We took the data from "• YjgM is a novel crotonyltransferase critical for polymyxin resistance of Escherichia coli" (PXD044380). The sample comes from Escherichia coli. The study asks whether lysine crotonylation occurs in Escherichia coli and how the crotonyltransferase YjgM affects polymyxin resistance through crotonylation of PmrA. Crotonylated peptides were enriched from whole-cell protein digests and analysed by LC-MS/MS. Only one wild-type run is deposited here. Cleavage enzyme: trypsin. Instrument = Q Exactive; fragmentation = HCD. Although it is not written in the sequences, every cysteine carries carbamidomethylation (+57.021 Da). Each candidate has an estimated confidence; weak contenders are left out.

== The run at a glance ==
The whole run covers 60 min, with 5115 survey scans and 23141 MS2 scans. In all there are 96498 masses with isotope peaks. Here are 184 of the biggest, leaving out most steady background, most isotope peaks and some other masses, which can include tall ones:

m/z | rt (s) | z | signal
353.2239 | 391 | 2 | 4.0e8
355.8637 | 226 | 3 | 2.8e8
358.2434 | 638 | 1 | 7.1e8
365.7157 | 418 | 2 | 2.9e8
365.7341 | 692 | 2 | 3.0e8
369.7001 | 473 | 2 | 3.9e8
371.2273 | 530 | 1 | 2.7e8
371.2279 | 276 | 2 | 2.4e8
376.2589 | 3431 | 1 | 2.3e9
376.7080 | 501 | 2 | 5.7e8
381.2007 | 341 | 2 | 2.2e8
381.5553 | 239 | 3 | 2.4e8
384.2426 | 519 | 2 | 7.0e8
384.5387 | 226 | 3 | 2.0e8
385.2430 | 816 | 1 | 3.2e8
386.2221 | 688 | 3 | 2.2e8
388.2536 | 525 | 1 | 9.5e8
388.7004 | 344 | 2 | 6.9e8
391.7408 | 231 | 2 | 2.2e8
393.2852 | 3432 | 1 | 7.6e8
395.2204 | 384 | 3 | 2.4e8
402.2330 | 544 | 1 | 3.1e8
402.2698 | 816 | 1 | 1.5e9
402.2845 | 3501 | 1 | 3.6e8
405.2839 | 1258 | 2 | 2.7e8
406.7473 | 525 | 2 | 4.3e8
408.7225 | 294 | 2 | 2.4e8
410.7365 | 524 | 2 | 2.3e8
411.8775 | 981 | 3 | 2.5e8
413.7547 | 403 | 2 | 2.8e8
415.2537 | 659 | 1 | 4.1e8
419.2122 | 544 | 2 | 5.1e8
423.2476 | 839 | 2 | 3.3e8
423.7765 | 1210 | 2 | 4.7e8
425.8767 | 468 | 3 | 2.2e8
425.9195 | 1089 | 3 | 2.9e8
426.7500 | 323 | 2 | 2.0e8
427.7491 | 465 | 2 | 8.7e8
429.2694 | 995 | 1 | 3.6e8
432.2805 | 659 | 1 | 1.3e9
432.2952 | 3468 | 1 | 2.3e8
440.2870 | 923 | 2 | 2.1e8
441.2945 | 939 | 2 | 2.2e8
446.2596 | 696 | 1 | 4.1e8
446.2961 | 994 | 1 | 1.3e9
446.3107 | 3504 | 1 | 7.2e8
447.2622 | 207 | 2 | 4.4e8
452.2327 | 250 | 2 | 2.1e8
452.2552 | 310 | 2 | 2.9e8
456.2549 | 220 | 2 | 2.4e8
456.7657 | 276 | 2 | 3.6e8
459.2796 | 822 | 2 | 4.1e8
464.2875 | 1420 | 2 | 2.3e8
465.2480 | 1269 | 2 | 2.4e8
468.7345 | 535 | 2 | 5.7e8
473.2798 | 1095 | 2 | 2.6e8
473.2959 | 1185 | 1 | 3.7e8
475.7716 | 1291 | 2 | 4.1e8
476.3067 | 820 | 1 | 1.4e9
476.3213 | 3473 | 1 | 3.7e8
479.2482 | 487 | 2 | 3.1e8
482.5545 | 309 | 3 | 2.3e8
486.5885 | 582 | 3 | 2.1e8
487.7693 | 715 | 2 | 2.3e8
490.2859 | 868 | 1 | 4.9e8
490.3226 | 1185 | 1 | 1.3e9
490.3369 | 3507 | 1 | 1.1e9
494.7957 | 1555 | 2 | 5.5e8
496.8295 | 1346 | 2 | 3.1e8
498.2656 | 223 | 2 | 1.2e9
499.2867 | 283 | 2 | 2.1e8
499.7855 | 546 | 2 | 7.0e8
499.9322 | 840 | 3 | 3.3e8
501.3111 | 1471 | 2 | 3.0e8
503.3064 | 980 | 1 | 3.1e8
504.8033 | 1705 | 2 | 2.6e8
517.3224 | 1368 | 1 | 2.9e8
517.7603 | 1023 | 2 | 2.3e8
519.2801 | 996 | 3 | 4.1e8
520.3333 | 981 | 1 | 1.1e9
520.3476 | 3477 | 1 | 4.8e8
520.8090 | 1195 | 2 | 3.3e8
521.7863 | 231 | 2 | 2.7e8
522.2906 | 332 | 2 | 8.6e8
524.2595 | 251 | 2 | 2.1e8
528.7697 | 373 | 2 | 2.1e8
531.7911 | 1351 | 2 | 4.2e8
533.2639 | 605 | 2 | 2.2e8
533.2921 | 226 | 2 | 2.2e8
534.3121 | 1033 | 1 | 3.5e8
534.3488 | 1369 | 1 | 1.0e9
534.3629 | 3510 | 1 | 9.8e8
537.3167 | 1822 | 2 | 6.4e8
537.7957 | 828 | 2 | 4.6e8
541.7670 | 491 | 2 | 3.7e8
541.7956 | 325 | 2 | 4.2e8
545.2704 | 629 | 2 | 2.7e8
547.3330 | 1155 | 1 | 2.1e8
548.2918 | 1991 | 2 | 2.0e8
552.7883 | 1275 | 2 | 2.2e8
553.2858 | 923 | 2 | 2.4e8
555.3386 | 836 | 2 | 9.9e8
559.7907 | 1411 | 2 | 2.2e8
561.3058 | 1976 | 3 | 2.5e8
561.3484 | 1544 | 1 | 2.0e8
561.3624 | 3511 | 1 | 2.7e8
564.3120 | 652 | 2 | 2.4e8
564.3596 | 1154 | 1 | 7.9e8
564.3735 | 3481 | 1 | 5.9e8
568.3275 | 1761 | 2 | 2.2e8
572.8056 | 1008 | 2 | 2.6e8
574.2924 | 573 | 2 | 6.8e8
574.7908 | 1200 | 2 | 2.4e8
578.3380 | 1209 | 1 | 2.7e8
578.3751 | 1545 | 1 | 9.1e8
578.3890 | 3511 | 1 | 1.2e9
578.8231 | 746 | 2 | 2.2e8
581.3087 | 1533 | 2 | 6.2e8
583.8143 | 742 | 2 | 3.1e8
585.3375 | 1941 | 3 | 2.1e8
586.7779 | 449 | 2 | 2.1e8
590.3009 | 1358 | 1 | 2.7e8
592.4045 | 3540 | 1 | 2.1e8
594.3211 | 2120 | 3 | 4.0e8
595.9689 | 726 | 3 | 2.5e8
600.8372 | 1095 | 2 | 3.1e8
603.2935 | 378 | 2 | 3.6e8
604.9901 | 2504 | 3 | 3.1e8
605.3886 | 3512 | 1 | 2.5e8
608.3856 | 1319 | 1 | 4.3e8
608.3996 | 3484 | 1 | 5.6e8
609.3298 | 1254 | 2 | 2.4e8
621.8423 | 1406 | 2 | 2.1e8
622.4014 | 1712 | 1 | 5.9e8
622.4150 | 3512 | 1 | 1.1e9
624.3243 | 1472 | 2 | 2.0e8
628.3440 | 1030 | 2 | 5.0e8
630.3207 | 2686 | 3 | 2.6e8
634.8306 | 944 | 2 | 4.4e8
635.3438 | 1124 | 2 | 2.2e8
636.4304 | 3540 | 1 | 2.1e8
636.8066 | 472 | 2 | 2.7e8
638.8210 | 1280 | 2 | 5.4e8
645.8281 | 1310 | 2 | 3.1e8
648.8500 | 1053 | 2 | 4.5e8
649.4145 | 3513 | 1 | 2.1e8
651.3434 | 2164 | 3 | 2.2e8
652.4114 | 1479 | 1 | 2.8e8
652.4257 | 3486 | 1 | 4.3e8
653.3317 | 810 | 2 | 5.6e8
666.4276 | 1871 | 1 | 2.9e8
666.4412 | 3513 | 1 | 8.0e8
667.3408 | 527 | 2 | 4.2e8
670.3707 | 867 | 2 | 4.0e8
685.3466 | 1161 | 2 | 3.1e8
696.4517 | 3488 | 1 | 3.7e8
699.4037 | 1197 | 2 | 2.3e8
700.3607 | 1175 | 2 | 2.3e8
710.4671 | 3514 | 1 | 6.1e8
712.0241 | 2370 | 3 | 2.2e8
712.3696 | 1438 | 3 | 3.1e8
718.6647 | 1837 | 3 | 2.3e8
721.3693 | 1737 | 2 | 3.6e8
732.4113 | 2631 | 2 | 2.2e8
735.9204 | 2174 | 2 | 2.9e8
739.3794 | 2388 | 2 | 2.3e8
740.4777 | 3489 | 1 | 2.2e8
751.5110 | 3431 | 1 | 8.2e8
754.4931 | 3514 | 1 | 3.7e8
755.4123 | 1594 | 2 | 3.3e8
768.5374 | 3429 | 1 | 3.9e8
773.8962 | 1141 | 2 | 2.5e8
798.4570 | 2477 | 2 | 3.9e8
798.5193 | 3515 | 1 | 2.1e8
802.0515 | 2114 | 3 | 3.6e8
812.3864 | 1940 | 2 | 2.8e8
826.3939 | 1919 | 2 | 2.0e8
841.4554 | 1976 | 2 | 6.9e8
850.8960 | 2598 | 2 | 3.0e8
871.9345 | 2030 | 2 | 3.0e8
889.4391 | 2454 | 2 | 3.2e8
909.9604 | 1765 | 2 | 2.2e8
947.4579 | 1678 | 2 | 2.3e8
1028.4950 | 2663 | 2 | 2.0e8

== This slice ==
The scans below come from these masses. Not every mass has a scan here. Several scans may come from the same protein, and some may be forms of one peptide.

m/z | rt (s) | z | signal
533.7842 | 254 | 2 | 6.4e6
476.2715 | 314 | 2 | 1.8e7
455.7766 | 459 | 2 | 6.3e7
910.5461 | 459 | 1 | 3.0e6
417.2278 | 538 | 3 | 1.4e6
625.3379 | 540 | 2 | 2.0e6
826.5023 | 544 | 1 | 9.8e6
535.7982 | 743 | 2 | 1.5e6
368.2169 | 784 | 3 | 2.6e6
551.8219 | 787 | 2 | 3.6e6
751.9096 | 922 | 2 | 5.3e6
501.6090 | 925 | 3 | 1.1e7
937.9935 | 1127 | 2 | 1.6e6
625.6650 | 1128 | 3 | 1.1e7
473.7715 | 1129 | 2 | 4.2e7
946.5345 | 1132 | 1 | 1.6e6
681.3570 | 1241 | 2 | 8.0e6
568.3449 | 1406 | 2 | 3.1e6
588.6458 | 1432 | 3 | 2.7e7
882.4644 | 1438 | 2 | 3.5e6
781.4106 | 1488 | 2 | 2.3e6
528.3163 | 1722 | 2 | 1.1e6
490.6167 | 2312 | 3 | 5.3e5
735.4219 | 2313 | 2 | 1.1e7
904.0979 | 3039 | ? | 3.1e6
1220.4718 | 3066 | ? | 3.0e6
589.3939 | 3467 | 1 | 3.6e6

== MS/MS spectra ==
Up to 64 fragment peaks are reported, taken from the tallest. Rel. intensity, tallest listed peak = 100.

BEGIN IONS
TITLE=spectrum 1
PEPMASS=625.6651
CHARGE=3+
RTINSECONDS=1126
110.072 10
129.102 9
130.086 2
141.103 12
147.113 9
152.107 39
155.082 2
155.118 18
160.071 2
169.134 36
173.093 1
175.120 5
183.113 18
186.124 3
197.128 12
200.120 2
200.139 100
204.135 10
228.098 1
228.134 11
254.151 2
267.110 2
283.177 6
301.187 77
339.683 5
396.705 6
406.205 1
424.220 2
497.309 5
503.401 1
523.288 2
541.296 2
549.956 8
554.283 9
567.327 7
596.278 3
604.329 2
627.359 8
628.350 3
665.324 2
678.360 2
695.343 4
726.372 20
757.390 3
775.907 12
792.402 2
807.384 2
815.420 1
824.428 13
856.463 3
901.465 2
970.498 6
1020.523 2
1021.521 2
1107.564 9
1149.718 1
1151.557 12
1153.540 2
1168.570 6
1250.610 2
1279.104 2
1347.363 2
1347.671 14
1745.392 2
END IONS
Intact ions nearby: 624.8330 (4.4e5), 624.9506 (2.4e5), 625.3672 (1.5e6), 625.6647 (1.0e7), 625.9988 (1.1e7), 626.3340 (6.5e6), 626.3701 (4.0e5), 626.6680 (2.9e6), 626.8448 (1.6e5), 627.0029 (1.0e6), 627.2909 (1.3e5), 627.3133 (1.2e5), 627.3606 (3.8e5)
Assignments:
y1	147.113
y2	204.135
y3	301.187
y4	497.309
y5	628.350
y6	757.390
y7	856.463
y8	970.498
y9	1107.564
y9++	554.283
y13++	726.372
y14++	775.907
y15++	824.428
y15+++	549.956
b2	228.134
y1-H2O	129.102
y1-NH3	130.086
y2-H2O	186.124
y3-H2O	283.177
y15-H2O++	815.420
a2	200.139
internal PG	155.082
internal PV-CO	169.134
internal PV	197.128
internal PVG	254.151
internal PVGSTV	541.296
imm. H	110.072
Best candidate: NIPVGSTVHNVEMK(cr)PGK, 0.99
From: Large ribosomal subunit protein uL2 (rplB, P60424)

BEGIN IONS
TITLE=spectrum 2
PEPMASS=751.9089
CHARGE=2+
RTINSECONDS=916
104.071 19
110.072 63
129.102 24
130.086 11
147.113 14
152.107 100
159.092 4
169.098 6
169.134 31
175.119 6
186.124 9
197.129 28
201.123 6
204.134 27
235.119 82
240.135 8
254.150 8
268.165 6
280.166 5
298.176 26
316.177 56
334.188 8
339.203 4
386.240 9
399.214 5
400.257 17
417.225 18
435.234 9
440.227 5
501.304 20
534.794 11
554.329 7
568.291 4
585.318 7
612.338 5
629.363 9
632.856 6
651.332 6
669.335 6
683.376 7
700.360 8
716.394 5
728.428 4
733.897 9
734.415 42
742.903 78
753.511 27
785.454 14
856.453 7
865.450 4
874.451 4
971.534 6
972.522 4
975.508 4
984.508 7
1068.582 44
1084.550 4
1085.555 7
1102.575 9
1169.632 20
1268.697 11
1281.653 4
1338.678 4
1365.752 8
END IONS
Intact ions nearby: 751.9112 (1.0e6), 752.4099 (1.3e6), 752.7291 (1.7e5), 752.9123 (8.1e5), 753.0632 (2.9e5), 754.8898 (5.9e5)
Assignments:
y1	147.113
y2	204.134
y3	400.257
y4	501.304
y5	629.363
y6	728.428
y7	785.454
y8	971.534
y9	1068.582
y9++	534.794
y10	1169.632
y10++	585.318
y11	1268.697
y12	1365.752
y12++	683.376
b2	235.119
b3	334.188
b4	435.234
b8	874.451
y1-H2O	129.102
y1-NH3	130.086
y2-H2O	186.124
y5-NH3	612.338
b3-H2O	316.177
b4-H2O	417.225
b6-H2O	700.360
b8-H2O	856.453
b9-H2O	984.508
b10-H2O	1085.555
b12-H2O	1338.678
prec-H2O++	742.903
internal PV-CO	169.134
internal PV	197.129
internal VT	201.123
internal K(cr)G	254.150
internal TK(cr)-H2O	280.166
internal TK(cr)	298.176
internal PWGV	440.227
internal PWGVQ	568.291
internal PWGVQT	669.335
imm. H	110.072
imm. W	159.092
Best candidate: HPVTPWGVQTK(cr)GK, 0.99
From: Large ribosomal subunit protein uL2 (rplB, P60424)

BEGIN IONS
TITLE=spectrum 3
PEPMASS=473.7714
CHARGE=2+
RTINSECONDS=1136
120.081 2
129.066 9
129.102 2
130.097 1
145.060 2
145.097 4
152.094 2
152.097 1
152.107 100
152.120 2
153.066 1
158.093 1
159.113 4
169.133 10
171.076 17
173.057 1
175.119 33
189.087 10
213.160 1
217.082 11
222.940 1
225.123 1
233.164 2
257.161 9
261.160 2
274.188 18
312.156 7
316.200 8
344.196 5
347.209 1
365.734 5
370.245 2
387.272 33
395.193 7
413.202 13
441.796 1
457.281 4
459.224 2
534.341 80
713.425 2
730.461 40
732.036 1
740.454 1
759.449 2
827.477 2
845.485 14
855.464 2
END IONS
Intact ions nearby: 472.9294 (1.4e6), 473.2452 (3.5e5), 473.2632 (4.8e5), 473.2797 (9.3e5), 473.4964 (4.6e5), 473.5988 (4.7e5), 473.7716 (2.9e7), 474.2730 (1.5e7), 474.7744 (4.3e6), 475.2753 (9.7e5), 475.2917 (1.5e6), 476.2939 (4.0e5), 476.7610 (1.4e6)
Assignments:
y1	175.119
y2	274.188
y3	387.272
y4	534.341
y5	730.461
y5++	365.734
y6	845.485
b2	217.082
b3	413.202
y1-NH3	158.093
y2-NH3	257.161
y3-NH3	370.245
y6-H2O	827.477
b3-H2O	395.193
a2	189.087
internal IV	213.160
internal FI-CO	233.164
internal FI	261.160
internal DK(cr)	312.156
internal K(cr)F-CO	316.200
internal K(cr)F	344.196
internal K(cr)FI	457.281
internal DK(cr)F	459.224
imm. F	120.081
Best candidate: TDK(cr)FIVR, 0.99
From: Large ribosomal subunit protein uL2 (rplB, P60424)

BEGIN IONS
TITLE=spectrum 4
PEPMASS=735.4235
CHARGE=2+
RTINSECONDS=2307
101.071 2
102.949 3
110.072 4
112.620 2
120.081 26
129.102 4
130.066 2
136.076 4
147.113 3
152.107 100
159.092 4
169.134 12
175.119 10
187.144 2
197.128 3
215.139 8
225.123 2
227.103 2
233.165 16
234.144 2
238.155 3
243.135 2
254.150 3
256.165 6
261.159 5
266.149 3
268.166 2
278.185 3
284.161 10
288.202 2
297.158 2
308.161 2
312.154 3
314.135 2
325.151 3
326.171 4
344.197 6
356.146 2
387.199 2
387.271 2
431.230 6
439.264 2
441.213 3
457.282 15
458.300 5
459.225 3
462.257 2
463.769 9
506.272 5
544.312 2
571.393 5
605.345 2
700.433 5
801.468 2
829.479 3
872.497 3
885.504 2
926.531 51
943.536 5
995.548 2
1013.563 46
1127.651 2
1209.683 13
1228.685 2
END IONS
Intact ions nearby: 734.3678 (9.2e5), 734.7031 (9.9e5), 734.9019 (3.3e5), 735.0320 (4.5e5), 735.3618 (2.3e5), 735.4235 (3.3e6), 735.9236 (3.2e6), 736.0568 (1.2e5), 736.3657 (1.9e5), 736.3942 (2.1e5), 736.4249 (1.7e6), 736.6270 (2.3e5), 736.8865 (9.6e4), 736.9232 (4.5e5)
Assignments:
y1	175.119
y2	288.202
y3	387.271
y5	571.393
y6	700.433
y7	829.479
y8	926.531
y8++	463.769
y9	1013.563
y10	1209.683
y10++	605.345
b2	261.159
b3	457.282
b4	544.312
y9-H2O	995.548
a2	233.165
internal EI-CO	215.139
internal EI-H2O	225.123
internal PE	227.103
internal EI	243.135
internal K(cr)S-CO	256.165
internal K(cr)S-H2O	266.149
internal K(cr)S	284.161
internal SPE	314.135
internal FK(cr)	344.197
internal PEE	356.146
internal FK(cr)S	431.230
imm. F	120.081
Best candidate: LFK(cr)SPEEIAVLR, 0.99
From: Xaa-Pro aminopeptidase (pepP, P15034)

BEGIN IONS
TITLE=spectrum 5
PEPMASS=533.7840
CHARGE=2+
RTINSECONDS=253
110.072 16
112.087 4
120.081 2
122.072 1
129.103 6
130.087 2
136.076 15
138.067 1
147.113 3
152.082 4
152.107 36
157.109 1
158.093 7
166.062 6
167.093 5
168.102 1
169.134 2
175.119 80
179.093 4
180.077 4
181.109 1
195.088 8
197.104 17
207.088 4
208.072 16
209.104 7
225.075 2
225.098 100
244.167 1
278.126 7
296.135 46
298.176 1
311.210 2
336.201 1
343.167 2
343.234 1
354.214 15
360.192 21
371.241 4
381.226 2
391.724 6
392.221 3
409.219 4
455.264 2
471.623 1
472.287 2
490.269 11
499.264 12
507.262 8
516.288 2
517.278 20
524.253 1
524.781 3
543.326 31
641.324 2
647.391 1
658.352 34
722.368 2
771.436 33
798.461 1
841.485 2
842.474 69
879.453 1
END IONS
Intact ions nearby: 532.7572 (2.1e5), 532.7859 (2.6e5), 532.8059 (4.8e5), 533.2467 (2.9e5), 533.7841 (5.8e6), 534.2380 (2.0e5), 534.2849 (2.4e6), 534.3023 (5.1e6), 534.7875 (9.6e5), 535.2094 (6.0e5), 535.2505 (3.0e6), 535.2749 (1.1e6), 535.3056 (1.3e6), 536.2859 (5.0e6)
Assignments: none
Best candidate: unassigned

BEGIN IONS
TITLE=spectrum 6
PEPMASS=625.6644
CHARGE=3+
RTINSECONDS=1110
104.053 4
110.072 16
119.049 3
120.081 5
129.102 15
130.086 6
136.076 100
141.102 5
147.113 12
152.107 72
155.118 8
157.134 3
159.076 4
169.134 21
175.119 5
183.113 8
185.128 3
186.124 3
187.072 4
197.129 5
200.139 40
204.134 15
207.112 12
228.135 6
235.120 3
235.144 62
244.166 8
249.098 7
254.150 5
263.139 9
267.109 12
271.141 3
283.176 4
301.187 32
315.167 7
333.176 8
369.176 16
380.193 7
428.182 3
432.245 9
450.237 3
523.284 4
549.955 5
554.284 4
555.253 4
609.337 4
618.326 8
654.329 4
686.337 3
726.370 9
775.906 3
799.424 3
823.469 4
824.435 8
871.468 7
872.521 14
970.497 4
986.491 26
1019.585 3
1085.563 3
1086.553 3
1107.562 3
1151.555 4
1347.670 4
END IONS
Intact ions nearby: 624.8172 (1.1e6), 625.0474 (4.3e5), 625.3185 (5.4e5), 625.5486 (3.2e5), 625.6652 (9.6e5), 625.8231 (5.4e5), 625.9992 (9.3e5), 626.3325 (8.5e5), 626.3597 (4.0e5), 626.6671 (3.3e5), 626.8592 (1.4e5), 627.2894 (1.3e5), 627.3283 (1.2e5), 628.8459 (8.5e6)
Same precursor as scan 1 and at about the same time. Shared peaks include scan 1's y3, y8, y9, y9++, y13++, y14++, y15++ and y15+++.
Assignments:
y1	147.113
y2	204.134
y3	301.187
y8	970.497
y9	1107.562
y9++	554.284
y13++	726.370
y14++	775.906
y15++	824.435
y15+++	549.955
b2	228.135
y1-H2O	129.102
y1-NH3	130.086
y2-H2O	186.124
y3-H2O	283.176
a2	200.139
internal PVG	254.150
imm. M	104.053
imm. H	110.072
Best candidate: NIPVGSTVHNVEMK(cr)PGK, 0.99
From: Large ribosomal subunit protein uL2 (rplB, P60424)

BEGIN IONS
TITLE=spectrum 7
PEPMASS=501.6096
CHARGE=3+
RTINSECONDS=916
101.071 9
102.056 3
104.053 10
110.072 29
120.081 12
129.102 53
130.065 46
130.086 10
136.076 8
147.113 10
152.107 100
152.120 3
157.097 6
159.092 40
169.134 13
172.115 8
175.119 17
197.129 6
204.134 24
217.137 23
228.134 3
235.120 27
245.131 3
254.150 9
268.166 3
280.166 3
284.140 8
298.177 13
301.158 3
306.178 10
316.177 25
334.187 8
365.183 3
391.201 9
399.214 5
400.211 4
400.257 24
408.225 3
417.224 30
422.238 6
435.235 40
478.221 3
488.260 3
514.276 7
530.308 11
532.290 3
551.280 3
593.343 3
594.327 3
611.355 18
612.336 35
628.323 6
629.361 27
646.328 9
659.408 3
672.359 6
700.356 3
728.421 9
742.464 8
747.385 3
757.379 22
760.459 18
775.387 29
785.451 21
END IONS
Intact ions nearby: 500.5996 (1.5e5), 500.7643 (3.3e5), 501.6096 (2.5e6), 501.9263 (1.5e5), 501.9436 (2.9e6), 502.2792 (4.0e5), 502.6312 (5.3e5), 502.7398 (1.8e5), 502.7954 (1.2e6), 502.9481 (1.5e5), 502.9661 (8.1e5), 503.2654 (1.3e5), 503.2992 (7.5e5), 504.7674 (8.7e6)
The same neutral mass as scan 2, in a different charge state and at about the same time. Recurring here: that scan's b2, b3, b4, y1, y2, y3, y5 and y7.
Assignments:
y1	147.113
y2	204.134
y3	400.257
y5	629.361
y7	785.451
b2	235.120
b3	334.187
b4	435.235
b5	532.290
b7	775.387
y1-H2O	129.102
y1-NH3	130.086
y5-H2O	611.355
y5-NH3	612.336
y5-H2O++	306.178
b3-H2O	316.177
b4-H2O	417.224
b5-H2O	514.276
b6-H2O	700.356
b7-H2O	757.379
internal GV	157.097
internal PV-CO	169.134
internal PV	197.129
internal VQ	228.134
internal K(cr)G	254.150
internal TK(cr)-H2O	280.166
internal PW	284.140
internal TK(cr)	298.177
imm. Q	101.071
imm. H	110.072
imm. W	159.092
Best candidate: HPVTPWGVQTK(cr)GK, 0.99
From: Large ribosomal subunit protein uL2 (rplB, P60424)

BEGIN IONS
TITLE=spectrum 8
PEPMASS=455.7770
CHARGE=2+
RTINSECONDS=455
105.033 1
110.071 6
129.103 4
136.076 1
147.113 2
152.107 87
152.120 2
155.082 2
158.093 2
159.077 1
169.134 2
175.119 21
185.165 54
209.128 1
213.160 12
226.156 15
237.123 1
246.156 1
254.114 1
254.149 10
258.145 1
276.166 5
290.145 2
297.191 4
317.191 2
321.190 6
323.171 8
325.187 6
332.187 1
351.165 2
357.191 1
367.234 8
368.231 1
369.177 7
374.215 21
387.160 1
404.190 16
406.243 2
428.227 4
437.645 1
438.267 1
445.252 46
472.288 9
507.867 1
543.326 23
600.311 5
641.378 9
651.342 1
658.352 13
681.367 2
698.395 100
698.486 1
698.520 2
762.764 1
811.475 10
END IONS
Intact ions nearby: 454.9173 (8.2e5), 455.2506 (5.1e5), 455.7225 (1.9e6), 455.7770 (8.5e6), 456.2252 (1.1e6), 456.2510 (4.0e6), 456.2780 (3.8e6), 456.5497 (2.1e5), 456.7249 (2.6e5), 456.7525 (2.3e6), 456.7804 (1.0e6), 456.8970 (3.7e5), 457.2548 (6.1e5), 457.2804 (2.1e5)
Assignments:
y1	175.119
y2	246.156
y3	317.191
y4	374.215
y5	445.252
y6	641.378
y6++	321.190
y7	698.395
y8	811.475
y8++	406.243
b2	213.160
y1-NH3	158.093
y4-NH3	357.191
y5-NH3	428.227
y7-NH3	681.367
a2	185.165
internal GK(cr)-CO	226.156
internal GK(cr)	254.149
internal GK(cr)A	325.187
internal LGK(cr)	367.234
Best candidate: VLGK(cr)AGAAR, 0.99
From: Large ribosomal subunit protein uL2 (rplB, P60424)

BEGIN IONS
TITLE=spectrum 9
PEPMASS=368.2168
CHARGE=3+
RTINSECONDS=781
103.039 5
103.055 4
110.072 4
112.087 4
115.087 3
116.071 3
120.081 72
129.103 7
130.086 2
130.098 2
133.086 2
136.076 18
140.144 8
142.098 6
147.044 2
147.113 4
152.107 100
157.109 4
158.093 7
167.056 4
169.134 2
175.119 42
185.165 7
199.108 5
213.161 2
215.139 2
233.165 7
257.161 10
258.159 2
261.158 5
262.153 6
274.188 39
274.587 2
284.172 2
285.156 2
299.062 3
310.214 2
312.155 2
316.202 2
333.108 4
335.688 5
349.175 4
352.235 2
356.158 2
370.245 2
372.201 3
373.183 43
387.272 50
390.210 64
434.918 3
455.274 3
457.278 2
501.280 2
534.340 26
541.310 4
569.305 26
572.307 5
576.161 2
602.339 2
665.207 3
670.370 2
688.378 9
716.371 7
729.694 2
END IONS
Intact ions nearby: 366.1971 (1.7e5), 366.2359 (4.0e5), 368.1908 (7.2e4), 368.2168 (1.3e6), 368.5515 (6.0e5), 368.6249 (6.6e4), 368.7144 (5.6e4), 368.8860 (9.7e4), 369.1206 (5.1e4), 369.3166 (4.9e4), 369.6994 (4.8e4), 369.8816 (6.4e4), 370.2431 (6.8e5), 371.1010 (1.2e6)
Against scan 3, the neutral mass is about 156.10 Da heavier. Recurring here: that scan's y1, y2, y3 and y4. Shifted by that mass: scan 3's b2 to 373.183 (b3 here), b3 to 569.305 (b4 here).
Assignments:
y1	175.119
y2	274.188
y3	387.272
y4	534.340
b2	258.159
b3	373.183
b4	569.305
b4++	285.156
b5	716.371
y1-H2O	157.109
y1-NH3	158.093
y2-NH3	257.161
y3-NH3	370.245
b3-NH3	356.158
a4	541.310
a5	688.378
internal IV-CO	185.165
internal IV	213.161
internal FI-CO	233.165
internal FI	261.158
internal DK(cr)	312.155
internal DK(cr)FI	572.307
imm. R-NH3	112.087
imm. F	120.081
Best candidate: RTDK(cr)FIVR, 0.99
From: Large ribosomal subunit protein uL2 (rplB, P60424)

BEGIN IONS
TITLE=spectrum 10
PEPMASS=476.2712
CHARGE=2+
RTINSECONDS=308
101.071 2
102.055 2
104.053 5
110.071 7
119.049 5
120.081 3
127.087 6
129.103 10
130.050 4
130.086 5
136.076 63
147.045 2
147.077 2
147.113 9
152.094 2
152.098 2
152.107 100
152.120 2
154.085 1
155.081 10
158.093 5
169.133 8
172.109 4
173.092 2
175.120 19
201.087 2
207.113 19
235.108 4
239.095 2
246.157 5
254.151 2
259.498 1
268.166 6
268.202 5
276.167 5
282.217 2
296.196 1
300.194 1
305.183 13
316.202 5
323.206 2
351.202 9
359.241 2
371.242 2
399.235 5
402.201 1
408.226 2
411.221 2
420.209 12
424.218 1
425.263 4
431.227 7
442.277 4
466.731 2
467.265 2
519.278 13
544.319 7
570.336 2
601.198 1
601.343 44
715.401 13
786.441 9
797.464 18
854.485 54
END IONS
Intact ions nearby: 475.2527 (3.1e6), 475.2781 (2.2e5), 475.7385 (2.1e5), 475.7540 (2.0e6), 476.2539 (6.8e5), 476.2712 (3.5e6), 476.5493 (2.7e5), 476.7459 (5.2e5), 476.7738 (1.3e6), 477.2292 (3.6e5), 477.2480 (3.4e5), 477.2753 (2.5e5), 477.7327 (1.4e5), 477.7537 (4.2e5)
Assignments:
y1	175.120
y2	246.157
y3	359.241
y5	544.319
y6	601.343
y7	797.464
y7++	399.235
y8	854.485
b2	155.081
b3	351.202
b4	408.226
y1-NH3	158.093
a2	127.087
a3	323.206
prec-H2O++	467.265
imm. Q	101.071
Best candidate: PGK(cr)GGQLAR, 0.90
From: Large ribosomal subunit protein uL2 (rplB, P60424)

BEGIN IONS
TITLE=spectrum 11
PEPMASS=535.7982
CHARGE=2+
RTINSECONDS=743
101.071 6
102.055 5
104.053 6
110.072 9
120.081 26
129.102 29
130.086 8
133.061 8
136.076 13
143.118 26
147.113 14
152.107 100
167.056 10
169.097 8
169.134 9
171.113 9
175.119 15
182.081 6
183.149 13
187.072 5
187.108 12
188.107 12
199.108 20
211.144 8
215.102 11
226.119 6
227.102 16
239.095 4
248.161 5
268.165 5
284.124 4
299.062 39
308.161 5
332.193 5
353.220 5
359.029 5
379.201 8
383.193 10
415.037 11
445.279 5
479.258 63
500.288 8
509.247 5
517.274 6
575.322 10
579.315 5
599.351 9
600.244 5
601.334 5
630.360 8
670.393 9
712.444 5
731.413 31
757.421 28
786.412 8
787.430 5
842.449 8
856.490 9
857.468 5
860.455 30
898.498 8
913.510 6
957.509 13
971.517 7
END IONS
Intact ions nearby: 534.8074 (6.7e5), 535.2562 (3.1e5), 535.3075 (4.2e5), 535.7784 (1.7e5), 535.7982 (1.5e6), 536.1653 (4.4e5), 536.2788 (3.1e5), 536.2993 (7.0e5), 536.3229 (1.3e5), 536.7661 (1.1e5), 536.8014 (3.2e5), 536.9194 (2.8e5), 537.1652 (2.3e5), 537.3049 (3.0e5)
Assignments:
y1	175.119
y3	500.288
y4	599.351
y5	670.393
y6	757.421
y7	856.490
y8	971.517
b2	215.102
b4-H2O	383.193
a2	187.108
imm. E	102.055
Best candidate: VDVSAVK(cr)ER, 0.90
From: Putative gluconeogenesis factor (ybhK, P58585)

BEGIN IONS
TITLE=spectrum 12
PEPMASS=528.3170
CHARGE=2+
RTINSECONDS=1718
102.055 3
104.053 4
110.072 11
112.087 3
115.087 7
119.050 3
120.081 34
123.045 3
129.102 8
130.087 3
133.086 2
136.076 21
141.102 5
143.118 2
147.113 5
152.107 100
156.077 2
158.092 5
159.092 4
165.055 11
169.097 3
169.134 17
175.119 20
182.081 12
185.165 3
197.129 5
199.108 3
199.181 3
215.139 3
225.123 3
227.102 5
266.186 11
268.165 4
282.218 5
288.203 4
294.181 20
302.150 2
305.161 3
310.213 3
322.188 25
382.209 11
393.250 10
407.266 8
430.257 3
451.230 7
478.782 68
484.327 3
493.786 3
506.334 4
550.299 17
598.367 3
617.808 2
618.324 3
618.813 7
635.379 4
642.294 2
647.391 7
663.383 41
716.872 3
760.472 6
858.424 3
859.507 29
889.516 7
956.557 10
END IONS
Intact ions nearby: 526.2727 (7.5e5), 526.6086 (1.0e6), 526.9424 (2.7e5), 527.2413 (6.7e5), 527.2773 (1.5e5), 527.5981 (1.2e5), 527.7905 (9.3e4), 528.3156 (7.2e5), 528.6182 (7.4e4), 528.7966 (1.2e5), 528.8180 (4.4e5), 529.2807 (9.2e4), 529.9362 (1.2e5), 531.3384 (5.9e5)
Assignments:
y1	175.119
y2	322.188
y3	451.230
y4	550.299
y5	663.383
y6	859.507
y6++	430.257
y7	956.557
y7++	478.782
b2	197.129
b3	393.250
b4	506.334
y1-NH3	158.092
y2-NH3	305.161
a2	169.134
internal PK(cr)-CO	266.186
internal K(cr)L-CO	282.218
internal PK(cr)	294.181
internal K(cr)L	310.213
internal PK(cr)L	407.266
internal PK(cr)LVE	635.379
imm. E	102.055
imm. R-NH3	112.087
imm. F	120.081
Best candidate: VPK(cr)LVEFR, 0.99
From: Long-chain-fatty-acid--CoA ligase (fadD, Q8XDR6)

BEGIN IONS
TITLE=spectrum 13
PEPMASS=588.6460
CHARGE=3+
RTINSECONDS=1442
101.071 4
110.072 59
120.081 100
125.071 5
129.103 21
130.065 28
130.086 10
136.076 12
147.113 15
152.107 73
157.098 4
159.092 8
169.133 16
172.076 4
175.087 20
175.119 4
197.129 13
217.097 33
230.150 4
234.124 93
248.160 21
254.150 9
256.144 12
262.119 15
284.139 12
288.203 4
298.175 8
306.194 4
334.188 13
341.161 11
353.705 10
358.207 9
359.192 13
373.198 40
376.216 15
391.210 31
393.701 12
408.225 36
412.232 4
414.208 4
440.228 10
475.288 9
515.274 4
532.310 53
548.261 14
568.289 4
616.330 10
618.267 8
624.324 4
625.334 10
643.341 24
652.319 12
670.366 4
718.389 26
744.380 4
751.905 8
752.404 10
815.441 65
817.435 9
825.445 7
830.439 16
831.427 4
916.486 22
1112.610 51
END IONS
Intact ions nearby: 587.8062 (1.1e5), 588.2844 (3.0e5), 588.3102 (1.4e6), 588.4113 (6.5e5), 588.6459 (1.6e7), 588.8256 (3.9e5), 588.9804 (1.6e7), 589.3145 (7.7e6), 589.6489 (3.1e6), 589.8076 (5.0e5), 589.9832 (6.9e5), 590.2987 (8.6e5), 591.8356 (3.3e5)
Assignments:
y1	147.113
y2	248.160
y3	376.216
y4	475.288
y5	532.310
y6	718.389
y7	815.441
y7++	408.225
y8	916.486
y10	1112.610
y11++	625.334
y13++	751.905
y14++	825.445
b2	262.119
b5	652.319
y1-H2O	129.103
y1-NH3	130.086
y2-H2O	230.150
y3-H2O	358.207
y3-NH3	359.192
y11-H2O++	616.330
b7-H2O	830.439
a2	234.124
a5	624.324
internal GV	157.098
internal PV-CO	169.133
internal PV	197.129
internal GK(cr)	254.150
internal PW-CO	256.144
internal PW	284.139
internal PVT	298.175
internal K(cr)H-CO	306.194
internal K(cr)H	334.188
internal PWG	341.161
internal GK(cr)H	391.210
internal PWGV	440.228
internal PWGVQ	568.289
imm. Q	101.071
imm. H	110.072
imm. F	120.081
imm. W	159.092
y13++ iso1	752.404
Best candidate: NFGK(cr)HPVTPWGVQTK, 0.99
From: Large ribosomal subunit protein uL2 (rplB, P60424)

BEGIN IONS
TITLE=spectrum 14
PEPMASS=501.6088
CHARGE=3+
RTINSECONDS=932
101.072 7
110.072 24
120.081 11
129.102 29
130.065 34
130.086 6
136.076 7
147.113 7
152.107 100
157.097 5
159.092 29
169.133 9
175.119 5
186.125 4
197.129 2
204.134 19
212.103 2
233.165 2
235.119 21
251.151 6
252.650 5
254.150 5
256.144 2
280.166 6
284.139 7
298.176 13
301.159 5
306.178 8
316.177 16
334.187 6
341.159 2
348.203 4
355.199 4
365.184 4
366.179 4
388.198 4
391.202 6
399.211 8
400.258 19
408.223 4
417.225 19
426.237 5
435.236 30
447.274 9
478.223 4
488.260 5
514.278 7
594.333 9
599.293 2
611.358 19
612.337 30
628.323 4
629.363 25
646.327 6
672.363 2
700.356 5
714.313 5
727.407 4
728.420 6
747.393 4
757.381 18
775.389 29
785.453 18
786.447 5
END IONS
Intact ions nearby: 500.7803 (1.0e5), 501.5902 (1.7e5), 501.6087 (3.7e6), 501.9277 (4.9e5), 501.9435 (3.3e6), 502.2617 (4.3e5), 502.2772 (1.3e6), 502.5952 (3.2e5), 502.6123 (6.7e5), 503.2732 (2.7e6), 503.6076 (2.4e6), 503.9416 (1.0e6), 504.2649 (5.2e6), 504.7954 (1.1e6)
Same neutral mass as scan 2, in a different charge state and at about the same time. Recurring here: scan 2's b2, b3, b4, y1, y2, y3, y5 and y7.
Assignments:
y1	147.113
y2	204.134
y3	400.258
y5	629.363
y7	785.453
b2	235.119
b3	334.187
b4	435.236
b7	775.389
b7++	388.198
y1-H2O	129.102
y1-NH3	130.086
y2-H2O	186.125
y5-H2O	611.358
y5-NH3	612.337
y5-H2O++	306.178
b3-H2O	316.177
b4-H2O	417.225
b5-H2O	514.278
b6-H2O	700.356
b7-H2O	757.381
a7	747.393
internal GV	157.097
internal PV-CO	169.133
internal PV	197.129
internal K(cr)G	254.150
internal PW-CO	256.144
internal TK(cr)-H2O	280.166
internal PW	284.139
internal TK(cr)	298.176
internal PWG	341.159
internal TK(cr)G	355.199
internal QTK(cr)-H2O	408.223
internal QTK(cr)	426.237
imm. Q	101.072
imm. H	110.072
imm. W	159.092
Best candidate: HPVTPWGVQTK(cr)GK, 0.99
From: Large ribosomal subunit protein uL2 (rplB, P60424)

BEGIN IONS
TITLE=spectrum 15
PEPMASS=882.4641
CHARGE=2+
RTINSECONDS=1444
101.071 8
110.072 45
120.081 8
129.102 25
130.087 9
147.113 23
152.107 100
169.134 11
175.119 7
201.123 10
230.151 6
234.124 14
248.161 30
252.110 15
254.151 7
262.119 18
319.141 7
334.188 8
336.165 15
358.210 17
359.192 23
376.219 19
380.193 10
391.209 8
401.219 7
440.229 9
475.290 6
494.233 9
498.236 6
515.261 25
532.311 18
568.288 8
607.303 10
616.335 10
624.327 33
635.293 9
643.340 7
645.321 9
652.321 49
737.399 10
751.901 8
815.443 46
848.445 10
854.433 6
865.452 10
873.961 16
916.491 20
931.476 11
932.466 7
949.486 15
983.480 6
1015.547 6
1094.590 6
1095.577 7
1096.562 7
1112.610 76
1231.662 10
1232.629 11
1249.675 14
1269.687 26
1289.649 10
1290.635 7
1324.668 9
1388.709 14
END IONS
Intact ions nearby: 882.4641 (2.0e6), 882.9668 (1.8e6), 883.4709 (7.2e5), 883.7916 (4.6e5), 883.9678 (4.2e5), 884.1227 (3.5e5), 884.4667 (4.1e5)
Same neutral mass as scan 13, at another charge and at about the same time. Recurring here: that scan's y2, y3, y4, y5, y7, y8, y10 and y13++.
Assignments:
y1	147.113
y2	248.161
y3	376.219
y4	475.290
y5	532.311
y7	815.443
y8	916.491
y9	1015.547
y10	1112.610
y11	1249.675
y13++	751.901
b2	262.119
b3	319.141
b4	515.261
b5	652.321
b7	848.445
b8	949.486
b10	1232.629
b11	1289.649
b11++	645.321
b12	1388.709
y1-H2O	129.102
y1-NH3	130.087
y2-H2O	230.151
y3-H2O	358.210
y3-NH3	359.192
y10-H2O	1094.590
y10-NH3	1095.577
y11-H2O	1231.662
y11-H2O++	616.335
b4-NH3	498.236
b5-NH3	635.293
b8-H2O	931.476
b8-NH3	932.466
a2	234.124
a5	624.327
prec-NH3++	873.961
internal VT	201.123
internal GK(cr)	254.151
internal K(cr)H	334.188
internal GK(cr)H	391.209
internal FGK(cr)	401.219
internal PWGV	440.229
internal PWGVQ	568.288
imm. Q	101.071
imm. H	110.072
imm. F	120.081
Best candidate: NFGK(cr)HPVTPWGVQTK, 0.99
From: Large ribosomal subunit protein uL2 (rplB, P60424)

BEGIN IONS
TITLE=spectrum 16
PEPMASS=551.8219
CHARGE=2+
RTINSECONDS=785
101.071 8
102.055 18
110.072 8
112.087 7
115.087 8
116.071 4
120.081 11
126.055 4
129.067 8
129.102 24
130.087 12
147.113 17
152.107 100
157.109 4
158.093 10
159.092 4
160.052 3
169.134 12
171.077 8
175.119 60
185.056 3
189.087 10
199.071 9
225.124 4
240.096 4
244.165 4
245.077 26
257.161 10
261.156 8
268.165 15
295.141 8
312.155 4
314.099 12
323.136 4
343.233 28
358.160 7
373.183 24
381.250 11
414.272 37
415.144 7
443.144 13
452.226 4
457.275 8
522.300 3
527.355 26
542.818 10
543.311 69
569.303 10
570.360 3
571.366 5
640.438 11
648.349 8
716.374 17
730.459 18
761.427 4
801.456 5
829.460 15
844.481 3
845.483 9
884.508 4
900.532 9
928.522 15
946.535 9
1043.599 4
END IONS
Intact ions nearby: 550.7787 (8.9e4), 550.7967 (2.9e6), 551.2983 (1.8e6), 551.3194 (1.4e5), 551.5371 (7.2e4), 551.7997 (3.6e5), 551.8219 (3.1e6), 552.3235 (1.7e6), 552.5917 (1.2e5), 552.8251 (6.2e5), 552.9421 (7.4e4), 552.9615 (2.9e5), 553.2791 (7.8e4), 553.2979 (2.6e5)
The same neutral mass as scan 9, in a different charge state and at about the same time. The peaks in common include that scan's b3, b4, b5 and y1.
Assignments:
y1	175.119
y5	730.459
y6	845.483
y7	946.535
b3	373.183
b4	569.303
b5	716.374
b6	829.460
b7	928.522
y1-H2O	157.109
y1-NH3	158.093
y2-NH3	257.161
a6	801.456
a7	900.532
prec-H2O++	542.818
prec-NH3++	543.311
imm. R-NH3	112.087
imm. F	120.081
Best candidate: RTDK(cr)FIVR, 0.99
From: Large ribosomal subunit protein uL2 (rplB, P60424)

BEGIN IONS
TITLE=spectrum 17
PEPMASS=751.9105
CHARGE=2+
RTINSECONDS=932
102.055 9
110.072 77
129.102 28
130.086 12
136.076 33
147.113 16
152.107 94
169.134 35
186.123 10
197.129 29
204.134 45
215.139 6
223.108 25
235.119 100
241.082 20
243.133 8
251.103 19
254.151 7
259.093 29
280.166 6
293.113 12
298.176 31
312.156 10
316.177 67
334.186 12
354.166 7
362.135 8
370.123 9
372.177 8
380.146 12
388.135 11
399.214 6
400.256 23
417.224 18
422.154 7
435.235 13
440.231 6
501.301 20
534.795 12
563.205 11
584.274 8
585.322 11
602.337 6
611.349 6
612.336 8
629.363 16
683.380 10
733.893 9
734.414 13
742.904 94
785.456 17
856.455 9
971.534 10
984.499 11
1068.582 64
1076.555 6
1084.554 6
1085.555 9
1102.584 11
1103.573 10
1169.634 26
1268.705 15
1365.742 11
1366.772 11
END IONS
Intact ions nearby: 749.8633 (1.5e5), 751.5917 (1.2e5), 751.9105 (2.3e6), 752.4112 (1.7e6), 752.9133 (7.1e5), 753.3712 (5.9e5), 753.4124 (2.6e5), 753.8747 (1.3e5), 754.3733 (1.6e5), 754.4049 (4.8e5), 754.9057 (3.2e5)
Same neutral mass as scan 7, in a different charge state and at about the same time. Recurring here: that scan's b2, b3, b4, y1, y2, y3, y5 and y7.
Assignments:
y1	147.113
y2	204.134
y3	400.256
y4	501.301
y5	629.363
y7	785.456
y8	971.534
y9	1068.582
y9++	534.795
y10	1169.634
y10++	585.322
y11	1268.705
y12	1365.742
y12++	683.380
b2	235.119
b3	334.186
b4	435.235
b10	1103.573
y1-H2O	129.102
y1-NH3	130.086
y2-H2O	186.123
y5-H2O	611.349
y5-NH3	612.336
b3-H2O	316.177
b4-H2O	417.224
b8-H2O	856.455
b9-H2O	984.499
b10-H2O	1085.555
prec-H2O++	742.904
internal PV-CO	169.134
internal PV	197.129
internal K(cr)G	254.151
internal TK(cr)-H2O	280.166
internal TK(cr)	298.176
internal PWGV	440.231
imm. H	110.072
Best candidate: HPVTPWGVQTK(cr)GK, 0.99
From: Large ribosomal subunit protein uL2 (rplB, P60424)

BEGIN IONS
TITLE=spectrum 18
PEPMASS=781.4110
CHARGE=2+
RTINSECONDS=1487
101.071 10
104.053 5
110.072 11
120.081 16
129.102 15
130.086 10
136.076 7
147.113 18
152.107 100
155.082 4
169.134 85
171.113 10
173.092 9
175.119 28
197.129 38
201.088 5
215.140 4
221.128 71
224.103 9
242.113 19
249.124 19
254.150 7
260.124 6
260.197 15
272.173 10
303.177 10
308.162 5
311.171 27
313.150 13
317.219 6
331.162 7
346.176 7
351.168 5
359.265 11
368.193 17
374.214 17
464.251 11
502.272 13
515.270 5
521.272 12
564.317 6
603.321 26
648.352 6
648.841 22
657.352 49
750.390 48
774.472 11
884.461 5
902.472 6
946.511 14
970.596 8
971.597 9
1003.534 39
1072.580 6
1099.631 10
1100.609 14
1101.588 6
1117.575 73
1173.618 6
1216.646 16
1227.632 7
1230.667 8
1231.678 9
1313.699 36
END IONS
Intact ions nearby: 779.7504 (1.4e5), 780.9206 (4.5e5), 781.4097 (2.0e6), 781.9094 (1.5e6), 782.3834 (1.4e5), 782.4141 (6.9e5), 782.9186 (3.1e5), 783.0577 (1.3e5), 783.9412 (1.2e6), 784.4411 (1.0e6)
Assignments:
y1	175.119
y2	303.177
y3	374.214
y4	502.272
y5	603.321
y6	750.390
y7	946.511
y8	1003.534
y9	1117.575
y10	1216.646
y11	1313.699
y11++	657.352
b2	249.124
b3	346.176
y11-H2O++	648.352
y11-NH3++	648.841
a2	221.128
internal PV-CO	169.134
internal PV	197.129
internal GK(cr)	254.150
internal PVN	311.171
internal NGK(cr)	368.193
internal PVNGK(cr)	564.317
imm. Q	101.071
imm. F	120.081
Best candidate: TFPVNGK(cr)FTQAQR, 0.99
From: Xaa-Pro aminopeptidase (pepP, P15034)

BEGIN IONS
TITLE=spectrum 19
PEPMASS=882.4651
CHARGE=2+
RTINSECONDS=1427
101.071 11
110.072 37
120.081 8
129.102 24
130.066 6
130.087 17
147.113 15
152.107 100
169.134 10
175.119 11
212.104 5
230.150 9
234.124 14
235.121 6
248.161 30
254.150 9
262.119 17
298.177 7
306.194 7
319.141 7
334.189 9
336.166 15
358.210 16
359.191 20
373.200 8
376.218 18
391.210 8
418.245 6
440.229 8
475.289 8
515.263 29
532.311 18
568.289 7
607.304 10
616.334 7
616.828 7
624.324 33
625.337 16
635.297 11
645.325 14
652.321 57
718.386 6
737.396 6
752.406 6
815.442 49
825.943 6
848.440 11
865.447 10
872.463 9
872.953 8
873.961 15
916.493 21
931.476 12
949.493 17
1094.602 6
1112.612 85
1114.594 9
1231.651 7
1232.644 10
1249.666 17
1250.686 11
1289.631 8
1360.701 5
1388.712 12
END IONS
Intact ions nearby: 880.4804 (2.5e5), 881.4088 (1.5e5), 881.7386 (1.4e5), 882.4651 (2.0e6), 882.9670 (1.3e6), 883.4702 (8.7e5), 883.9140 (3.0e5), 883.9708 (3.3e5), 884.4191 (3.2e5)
Same neutral mass as scan 13, in a different charge state and at about the same time. Recurring here: scan 13's y3, y4, y5, y6, y7, y8, y10 and y11++.
Assignments:
y1	147.113
y2	248.161
y3	376.218
y4	475.289
y5	532.311
y6	718.386
y7	815.442
y8	916.493
y10	1112.612
y11	1249.666
y11++	625.337
b2	262.119
b3	319.141
b4	515.263
b5	652.321
b7	848.440
b8	949.493
b11	1289.631
b11++	645.325
b12	1388.712
y1-H2O	129.102
y1-NH3	130.087
y2-H2O	230.150
y3-H2O	358.210
y3-NH3	359.191
y10-H2O	1094.602
y11-H2O	1231.651
y11-H2O++	616.334
y11-NH3++	616.828
b5-NH3	635.297
b8-H2O	931.476
a2	234.124
a5	624.324
prec-NH3++	873.961
internal HP	235.121
internal GK(cr)	254.150
internal PVT	298.177
internal K(cr)H-CO	306.194
internal K(cr)H	334.189
internal GK(cr)H	391.210
internal PWGV	440.229
internal PWGVQ	568.289
imm. Q	101.071
imm. H	110.072
imm. F	120.081
y11-H2O iso1	1232.644
Best candidate: NFGK(cr)HPVTPWGVQTK, 0.99
From: Large ribosomal subunit protein uL2 (rplB, P60424)

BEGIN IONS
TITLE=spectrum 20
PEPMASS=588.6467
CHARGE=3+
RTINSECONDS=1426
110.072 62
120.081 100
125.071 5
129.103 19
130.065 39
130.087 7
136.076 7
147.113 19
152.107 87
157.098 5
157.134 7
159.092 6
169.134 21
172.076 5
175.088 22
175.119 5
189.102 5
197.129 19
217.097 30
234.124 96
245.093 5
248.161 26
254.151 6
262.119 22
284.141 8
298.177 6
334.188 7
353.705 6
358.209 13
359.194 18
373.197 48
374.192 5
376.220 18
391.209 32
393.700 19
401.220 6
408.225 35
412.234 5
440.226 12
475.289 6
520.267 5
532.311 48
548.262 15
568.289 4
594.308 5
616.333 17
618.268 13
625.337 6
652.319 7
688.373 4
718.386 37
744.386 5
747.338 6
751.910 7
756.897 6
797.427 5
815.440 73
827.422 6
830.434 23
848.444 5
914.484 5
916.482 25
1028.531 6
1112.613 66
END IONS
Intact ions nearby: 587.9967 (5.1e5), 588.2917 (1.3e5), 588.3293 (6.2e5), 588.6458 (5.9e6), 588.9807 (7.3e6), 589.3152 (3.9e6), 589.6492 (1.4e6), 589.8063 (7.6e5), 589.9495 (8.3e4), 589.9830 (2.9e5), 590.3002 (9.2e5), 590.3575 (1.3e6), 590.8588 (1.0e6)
The same precursor as scan 13 and at about the same time. The peaks in common include scan 13's y5, y6, y7, y7++, y8, y10, y11++ and y13++.
Assignments:
y1	147.113
y2	248.161
y3	376.220
y4	475.289
y5	532.311
y6	718.386
y7	815.440
y7++	408.225
y8	916.482
y10	1112.613
y11++	625.337
y13++	751.910
b2	262.119
b5	652.319
b7	848.444
y1-H2O	129.103
y1-NH3	130.087
y3-H2O	358.209
y3-NH3	359.194
y7-H2O	797.427
y11-H2O++	616.333
b2-NH3	245.093
b7-H2O	830.434
b9-H2O	1028.531
a2	234.124
internal GV	157.098
internal PV-CO	169.134
internal PV	197.129
internal GK(cr)	254.151
internal PW	284.141
internal PVT	298.177
internal K(cr)H	334.188
internal GK(cr)H	391.209
internal FGK(cr)	401.220
internal PWGVQ	568.289
imm. H	110.072
imm. F	120.081
imm. W	159.092
Best candidate: NFGK(cr)HPVTPWGVQTK, 0.99
From: Large ribosomal subunit protein uL2 (rplB, P60424)

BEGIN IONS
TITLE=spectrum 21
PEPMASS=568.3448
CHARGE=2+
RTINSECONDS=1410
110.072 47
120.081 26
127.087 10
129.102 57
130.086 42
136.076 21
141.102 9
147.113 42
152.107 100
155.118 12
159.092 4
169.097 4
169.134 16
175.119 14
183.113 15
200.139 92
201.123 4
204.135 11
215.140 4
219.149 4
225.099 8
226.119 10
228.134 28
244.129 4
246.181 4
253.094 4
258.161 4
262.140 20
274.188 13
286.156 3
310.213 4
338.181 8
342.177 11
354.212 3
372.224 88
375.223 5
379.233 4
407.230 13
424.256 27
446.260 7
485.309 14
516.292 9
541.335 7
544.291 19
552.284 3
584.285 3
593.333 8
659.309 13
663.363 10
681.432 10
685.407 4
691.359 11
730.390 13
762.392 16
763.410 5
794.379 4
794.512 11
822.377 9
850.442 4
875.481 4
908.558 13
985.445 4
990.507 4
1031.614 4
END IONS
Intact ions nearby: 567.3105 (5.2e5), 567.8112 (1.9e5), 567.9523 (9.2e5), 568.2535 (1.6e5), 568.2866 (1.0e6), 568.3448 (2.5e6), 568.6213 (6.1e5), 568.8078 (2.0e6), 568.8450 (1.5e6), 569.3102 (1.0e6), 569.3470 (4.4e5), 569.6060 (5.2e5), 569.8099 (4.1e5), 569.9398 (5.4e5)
Assignments:
y1	147.113
y2	204.135
y4	372.224
y5	485.309
y6	681.432
y7	794.512
y8	908.558
b2	228.134
b3	342.177
y1-H2O	129.102
y1-NH3	130.086
y4-H2O	354.212
a2	200.139
internal PAG	226.119
internal NLK(cr)	424.256
Best candidate: NINLK(cr)IPAGK, 0.99
From: ATP-dependent lipid A-core flippase (msbA, P60753)

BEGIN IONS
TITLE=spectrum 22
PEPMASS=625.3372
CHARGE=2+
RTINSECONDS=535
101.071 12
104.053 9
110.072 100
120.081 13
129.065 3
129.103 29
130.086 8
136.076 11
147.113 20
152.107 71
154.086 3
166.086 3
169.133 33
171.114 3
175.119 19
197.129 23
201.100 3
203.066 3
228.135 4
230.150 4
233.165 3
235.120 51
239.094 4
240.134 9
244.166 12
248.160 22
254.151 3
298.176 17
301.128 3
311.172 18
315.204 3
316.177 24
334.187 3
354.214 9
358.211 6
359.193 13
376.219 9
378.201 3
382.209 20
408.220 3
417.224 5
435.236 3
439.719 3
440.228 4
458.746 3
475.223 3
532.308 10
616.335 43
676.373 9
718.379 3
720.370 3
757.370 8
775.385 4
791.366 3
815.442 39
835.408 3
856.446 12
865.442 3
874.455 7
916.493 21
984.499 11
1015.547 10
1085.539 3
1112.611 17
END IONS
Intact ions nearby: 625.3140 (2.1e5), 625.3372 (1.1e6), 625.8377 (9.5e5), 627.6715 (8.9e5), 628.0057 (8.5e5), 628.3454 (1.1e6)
Relative to scan 2, the neutral mass is about 253.14 Da lighter. Shared peaks include that scan's b2, b3, b4, b8 and y1. Moved by the same mass, divided by the ion's charge: that scan's y4 to 248.160 (y2 here), y5 to 376.219 (y3 here), y7 to 532.308 (y5 here), y9 to 815.442 (y7 here), y9++ to 408.220 (y7++ here).
Assignments:
y1	147.113
y2	248.160
y3	376.219
y5	532.308
y7	815.442
y7++	408.220
y8	916.493
y8++	458.746
y9	1015.547
y10	1112.611
b2	235.120
b3	334.187
b4	435.236
b6	718.379
b7	775.385
b8	874.455
y1-H2O	129.103
y1-NH3	130.086
y2-H2O	230.150
y3-H2O	358.211
y3-NH3	359.193
b3-H2O	316.177
b4-H2O	417.224
b7-H2O	757.370
b8-H2O	856.446
b9-H2O	984.499
b10-H2O	1085.539
prec-H2O++	616.335
internal PV-CO	169.133
internal PV	197.129
internal VQ	228.135
internal PVT	298.176
internal PWGV	440.228
imm. Q	101.071
imm. H	110.072
Best candidate: HPVTPWGVQTK, 0.99
From: Large ribosomal subunit protein uL2 (rplB, P60424)

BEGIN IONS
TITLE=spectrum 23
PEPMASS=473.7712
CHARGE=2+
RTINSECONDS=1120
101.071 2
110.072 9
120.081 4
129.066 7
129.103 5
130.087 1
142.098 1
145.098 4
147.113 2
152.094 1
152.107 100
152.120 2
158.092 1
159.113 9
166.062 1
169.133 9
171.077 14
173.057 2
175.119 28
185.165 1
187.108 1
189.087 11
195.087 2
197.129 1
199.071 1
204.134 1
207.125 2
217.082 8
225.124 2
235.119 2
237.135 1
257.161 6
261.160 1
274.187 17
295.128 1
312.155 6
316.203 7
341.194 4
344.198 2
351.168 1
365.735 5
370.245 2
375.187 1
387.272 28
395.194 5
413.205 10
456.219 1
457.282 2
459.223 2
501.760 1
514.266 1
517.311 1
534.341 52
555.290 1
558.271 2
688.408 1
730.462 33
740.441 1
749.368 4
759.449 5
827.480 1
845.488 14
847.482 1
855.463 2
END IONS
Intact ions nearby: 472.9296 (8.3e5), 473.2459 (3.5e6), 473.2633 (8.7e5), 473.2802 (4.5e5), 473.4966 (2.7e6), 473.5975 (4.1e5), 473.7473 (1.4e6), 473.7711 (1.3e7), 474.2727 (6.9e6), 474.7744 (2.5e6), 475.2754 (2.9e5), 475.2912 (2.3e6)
Same precursor as scan 3 and at about the same time. Recurring here: that scan's b3, y1, y2, y3, y4, y5, y5++ and y6.
Assignments:
y1	175.119
y2	274.187
y3	387.272
y4	534.341
y5	730.462
y5++	365.735
y6	845.488
b2	217.082
b3	413.205
y1-NH3	158.092
y2-NH3	257.161
y3-NH3	370.245
y4-NH3	517.311
y6-H2O	827.480
b2-H2O	199.071
b3-H2O	395.194
a2	189.087
internal FI	261.160
internal DK(cr)	312.155
internal K(cr)F-CO	316.203
internal K(cr)F	344.198
internal K(cr)FI	457.282
internal DK(cr)F	459.223
imm. F	120.081
Best candidate: TDK(cr)FIVR, 0.99
From: Large ribosomal subunit protein uL2 (rplB, P60424)

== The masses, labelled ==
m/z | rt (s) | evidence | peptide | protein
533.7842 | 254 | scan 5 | unknown | -
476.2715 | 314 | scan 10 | PGK(cr)GGQLAR | rplB
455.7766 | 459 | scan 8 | VLGK(cr)AGAAR | rplB
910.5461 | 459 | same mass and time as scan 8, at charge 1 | VLGK(cr)AGAAR | rplB
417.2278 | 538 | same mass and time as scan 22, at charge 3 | HPVTPWGVQTK | rplB
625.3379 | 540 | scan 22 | HPVTPWGVQTK | rplB
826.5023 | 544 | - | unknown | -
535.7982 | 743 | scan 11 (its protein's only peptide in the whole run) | VDVSAVK(cr)ER | ybhK (rests on one peptide)
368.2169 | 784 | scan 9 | RTDK(cr)FIVR | rplB
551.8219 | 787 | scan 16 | RTDK(cr)FIVR | rplB
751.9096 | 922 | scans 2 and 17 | HPVTPWGVQTK(cr)GK | rplB
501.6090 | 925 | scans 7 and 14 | HPVTPWGVQTK(cr)GK | rplB
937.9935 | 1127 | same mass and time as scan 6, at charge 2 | NIPVGSTVHNVEMK(cr)PGK | rplB
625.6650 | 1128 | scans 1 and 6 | NIPVGSTVHNVEMK(cr)PGK | rplB
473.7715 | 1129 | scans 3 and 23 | TDK(cr)FIVR | rplB
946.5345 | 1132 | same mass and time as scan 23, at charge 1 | TDK(cr)FIVR | rplB
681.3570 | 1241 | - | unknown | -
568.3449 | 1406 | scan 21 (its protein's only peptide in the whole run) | NINLK(cr)IPAGK | msbA (rests on one peptide)
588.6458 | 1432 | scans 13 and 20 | NFGK(cr)HPVTPWGVQTK | rplB
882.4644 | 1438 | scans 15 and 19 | NFGK(cr)HPVTPWGVQTK | rplB
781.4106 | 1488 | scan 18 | TFPVNGK(cr)FTQAQR | pepP
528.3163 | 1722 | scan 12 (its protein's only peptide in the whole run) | VPK(cr)LVEFR | fadD (rests on one peptide)
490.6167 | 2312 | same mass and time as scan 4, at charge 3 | LFK(cr)SPEEIAVLR | pepP
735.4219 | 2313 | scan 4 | LFK(cr)SPEEIAVLR | pepP
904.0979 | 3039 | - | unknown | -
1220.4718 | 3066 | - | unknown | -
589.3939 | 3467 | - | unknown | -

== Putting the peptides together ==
- Scans 1, 2, 3, 6, 7, 8, 9, 10, 13, 14, 15, 16, 17, 19, 20, 22 and 23: 8 peptides of Large ribosomal subunit protein uL2 (rplB, P60424). These scans cover residues 134-156, 204-212, 239-255 and 262-269 of its 273 residues.
- Scans 4 and 18: 2 peptides of Xaa-Pro aminopeptidase (pepP, P15034). These scans cover residues 175-186 and 276-288 of its 441 residues.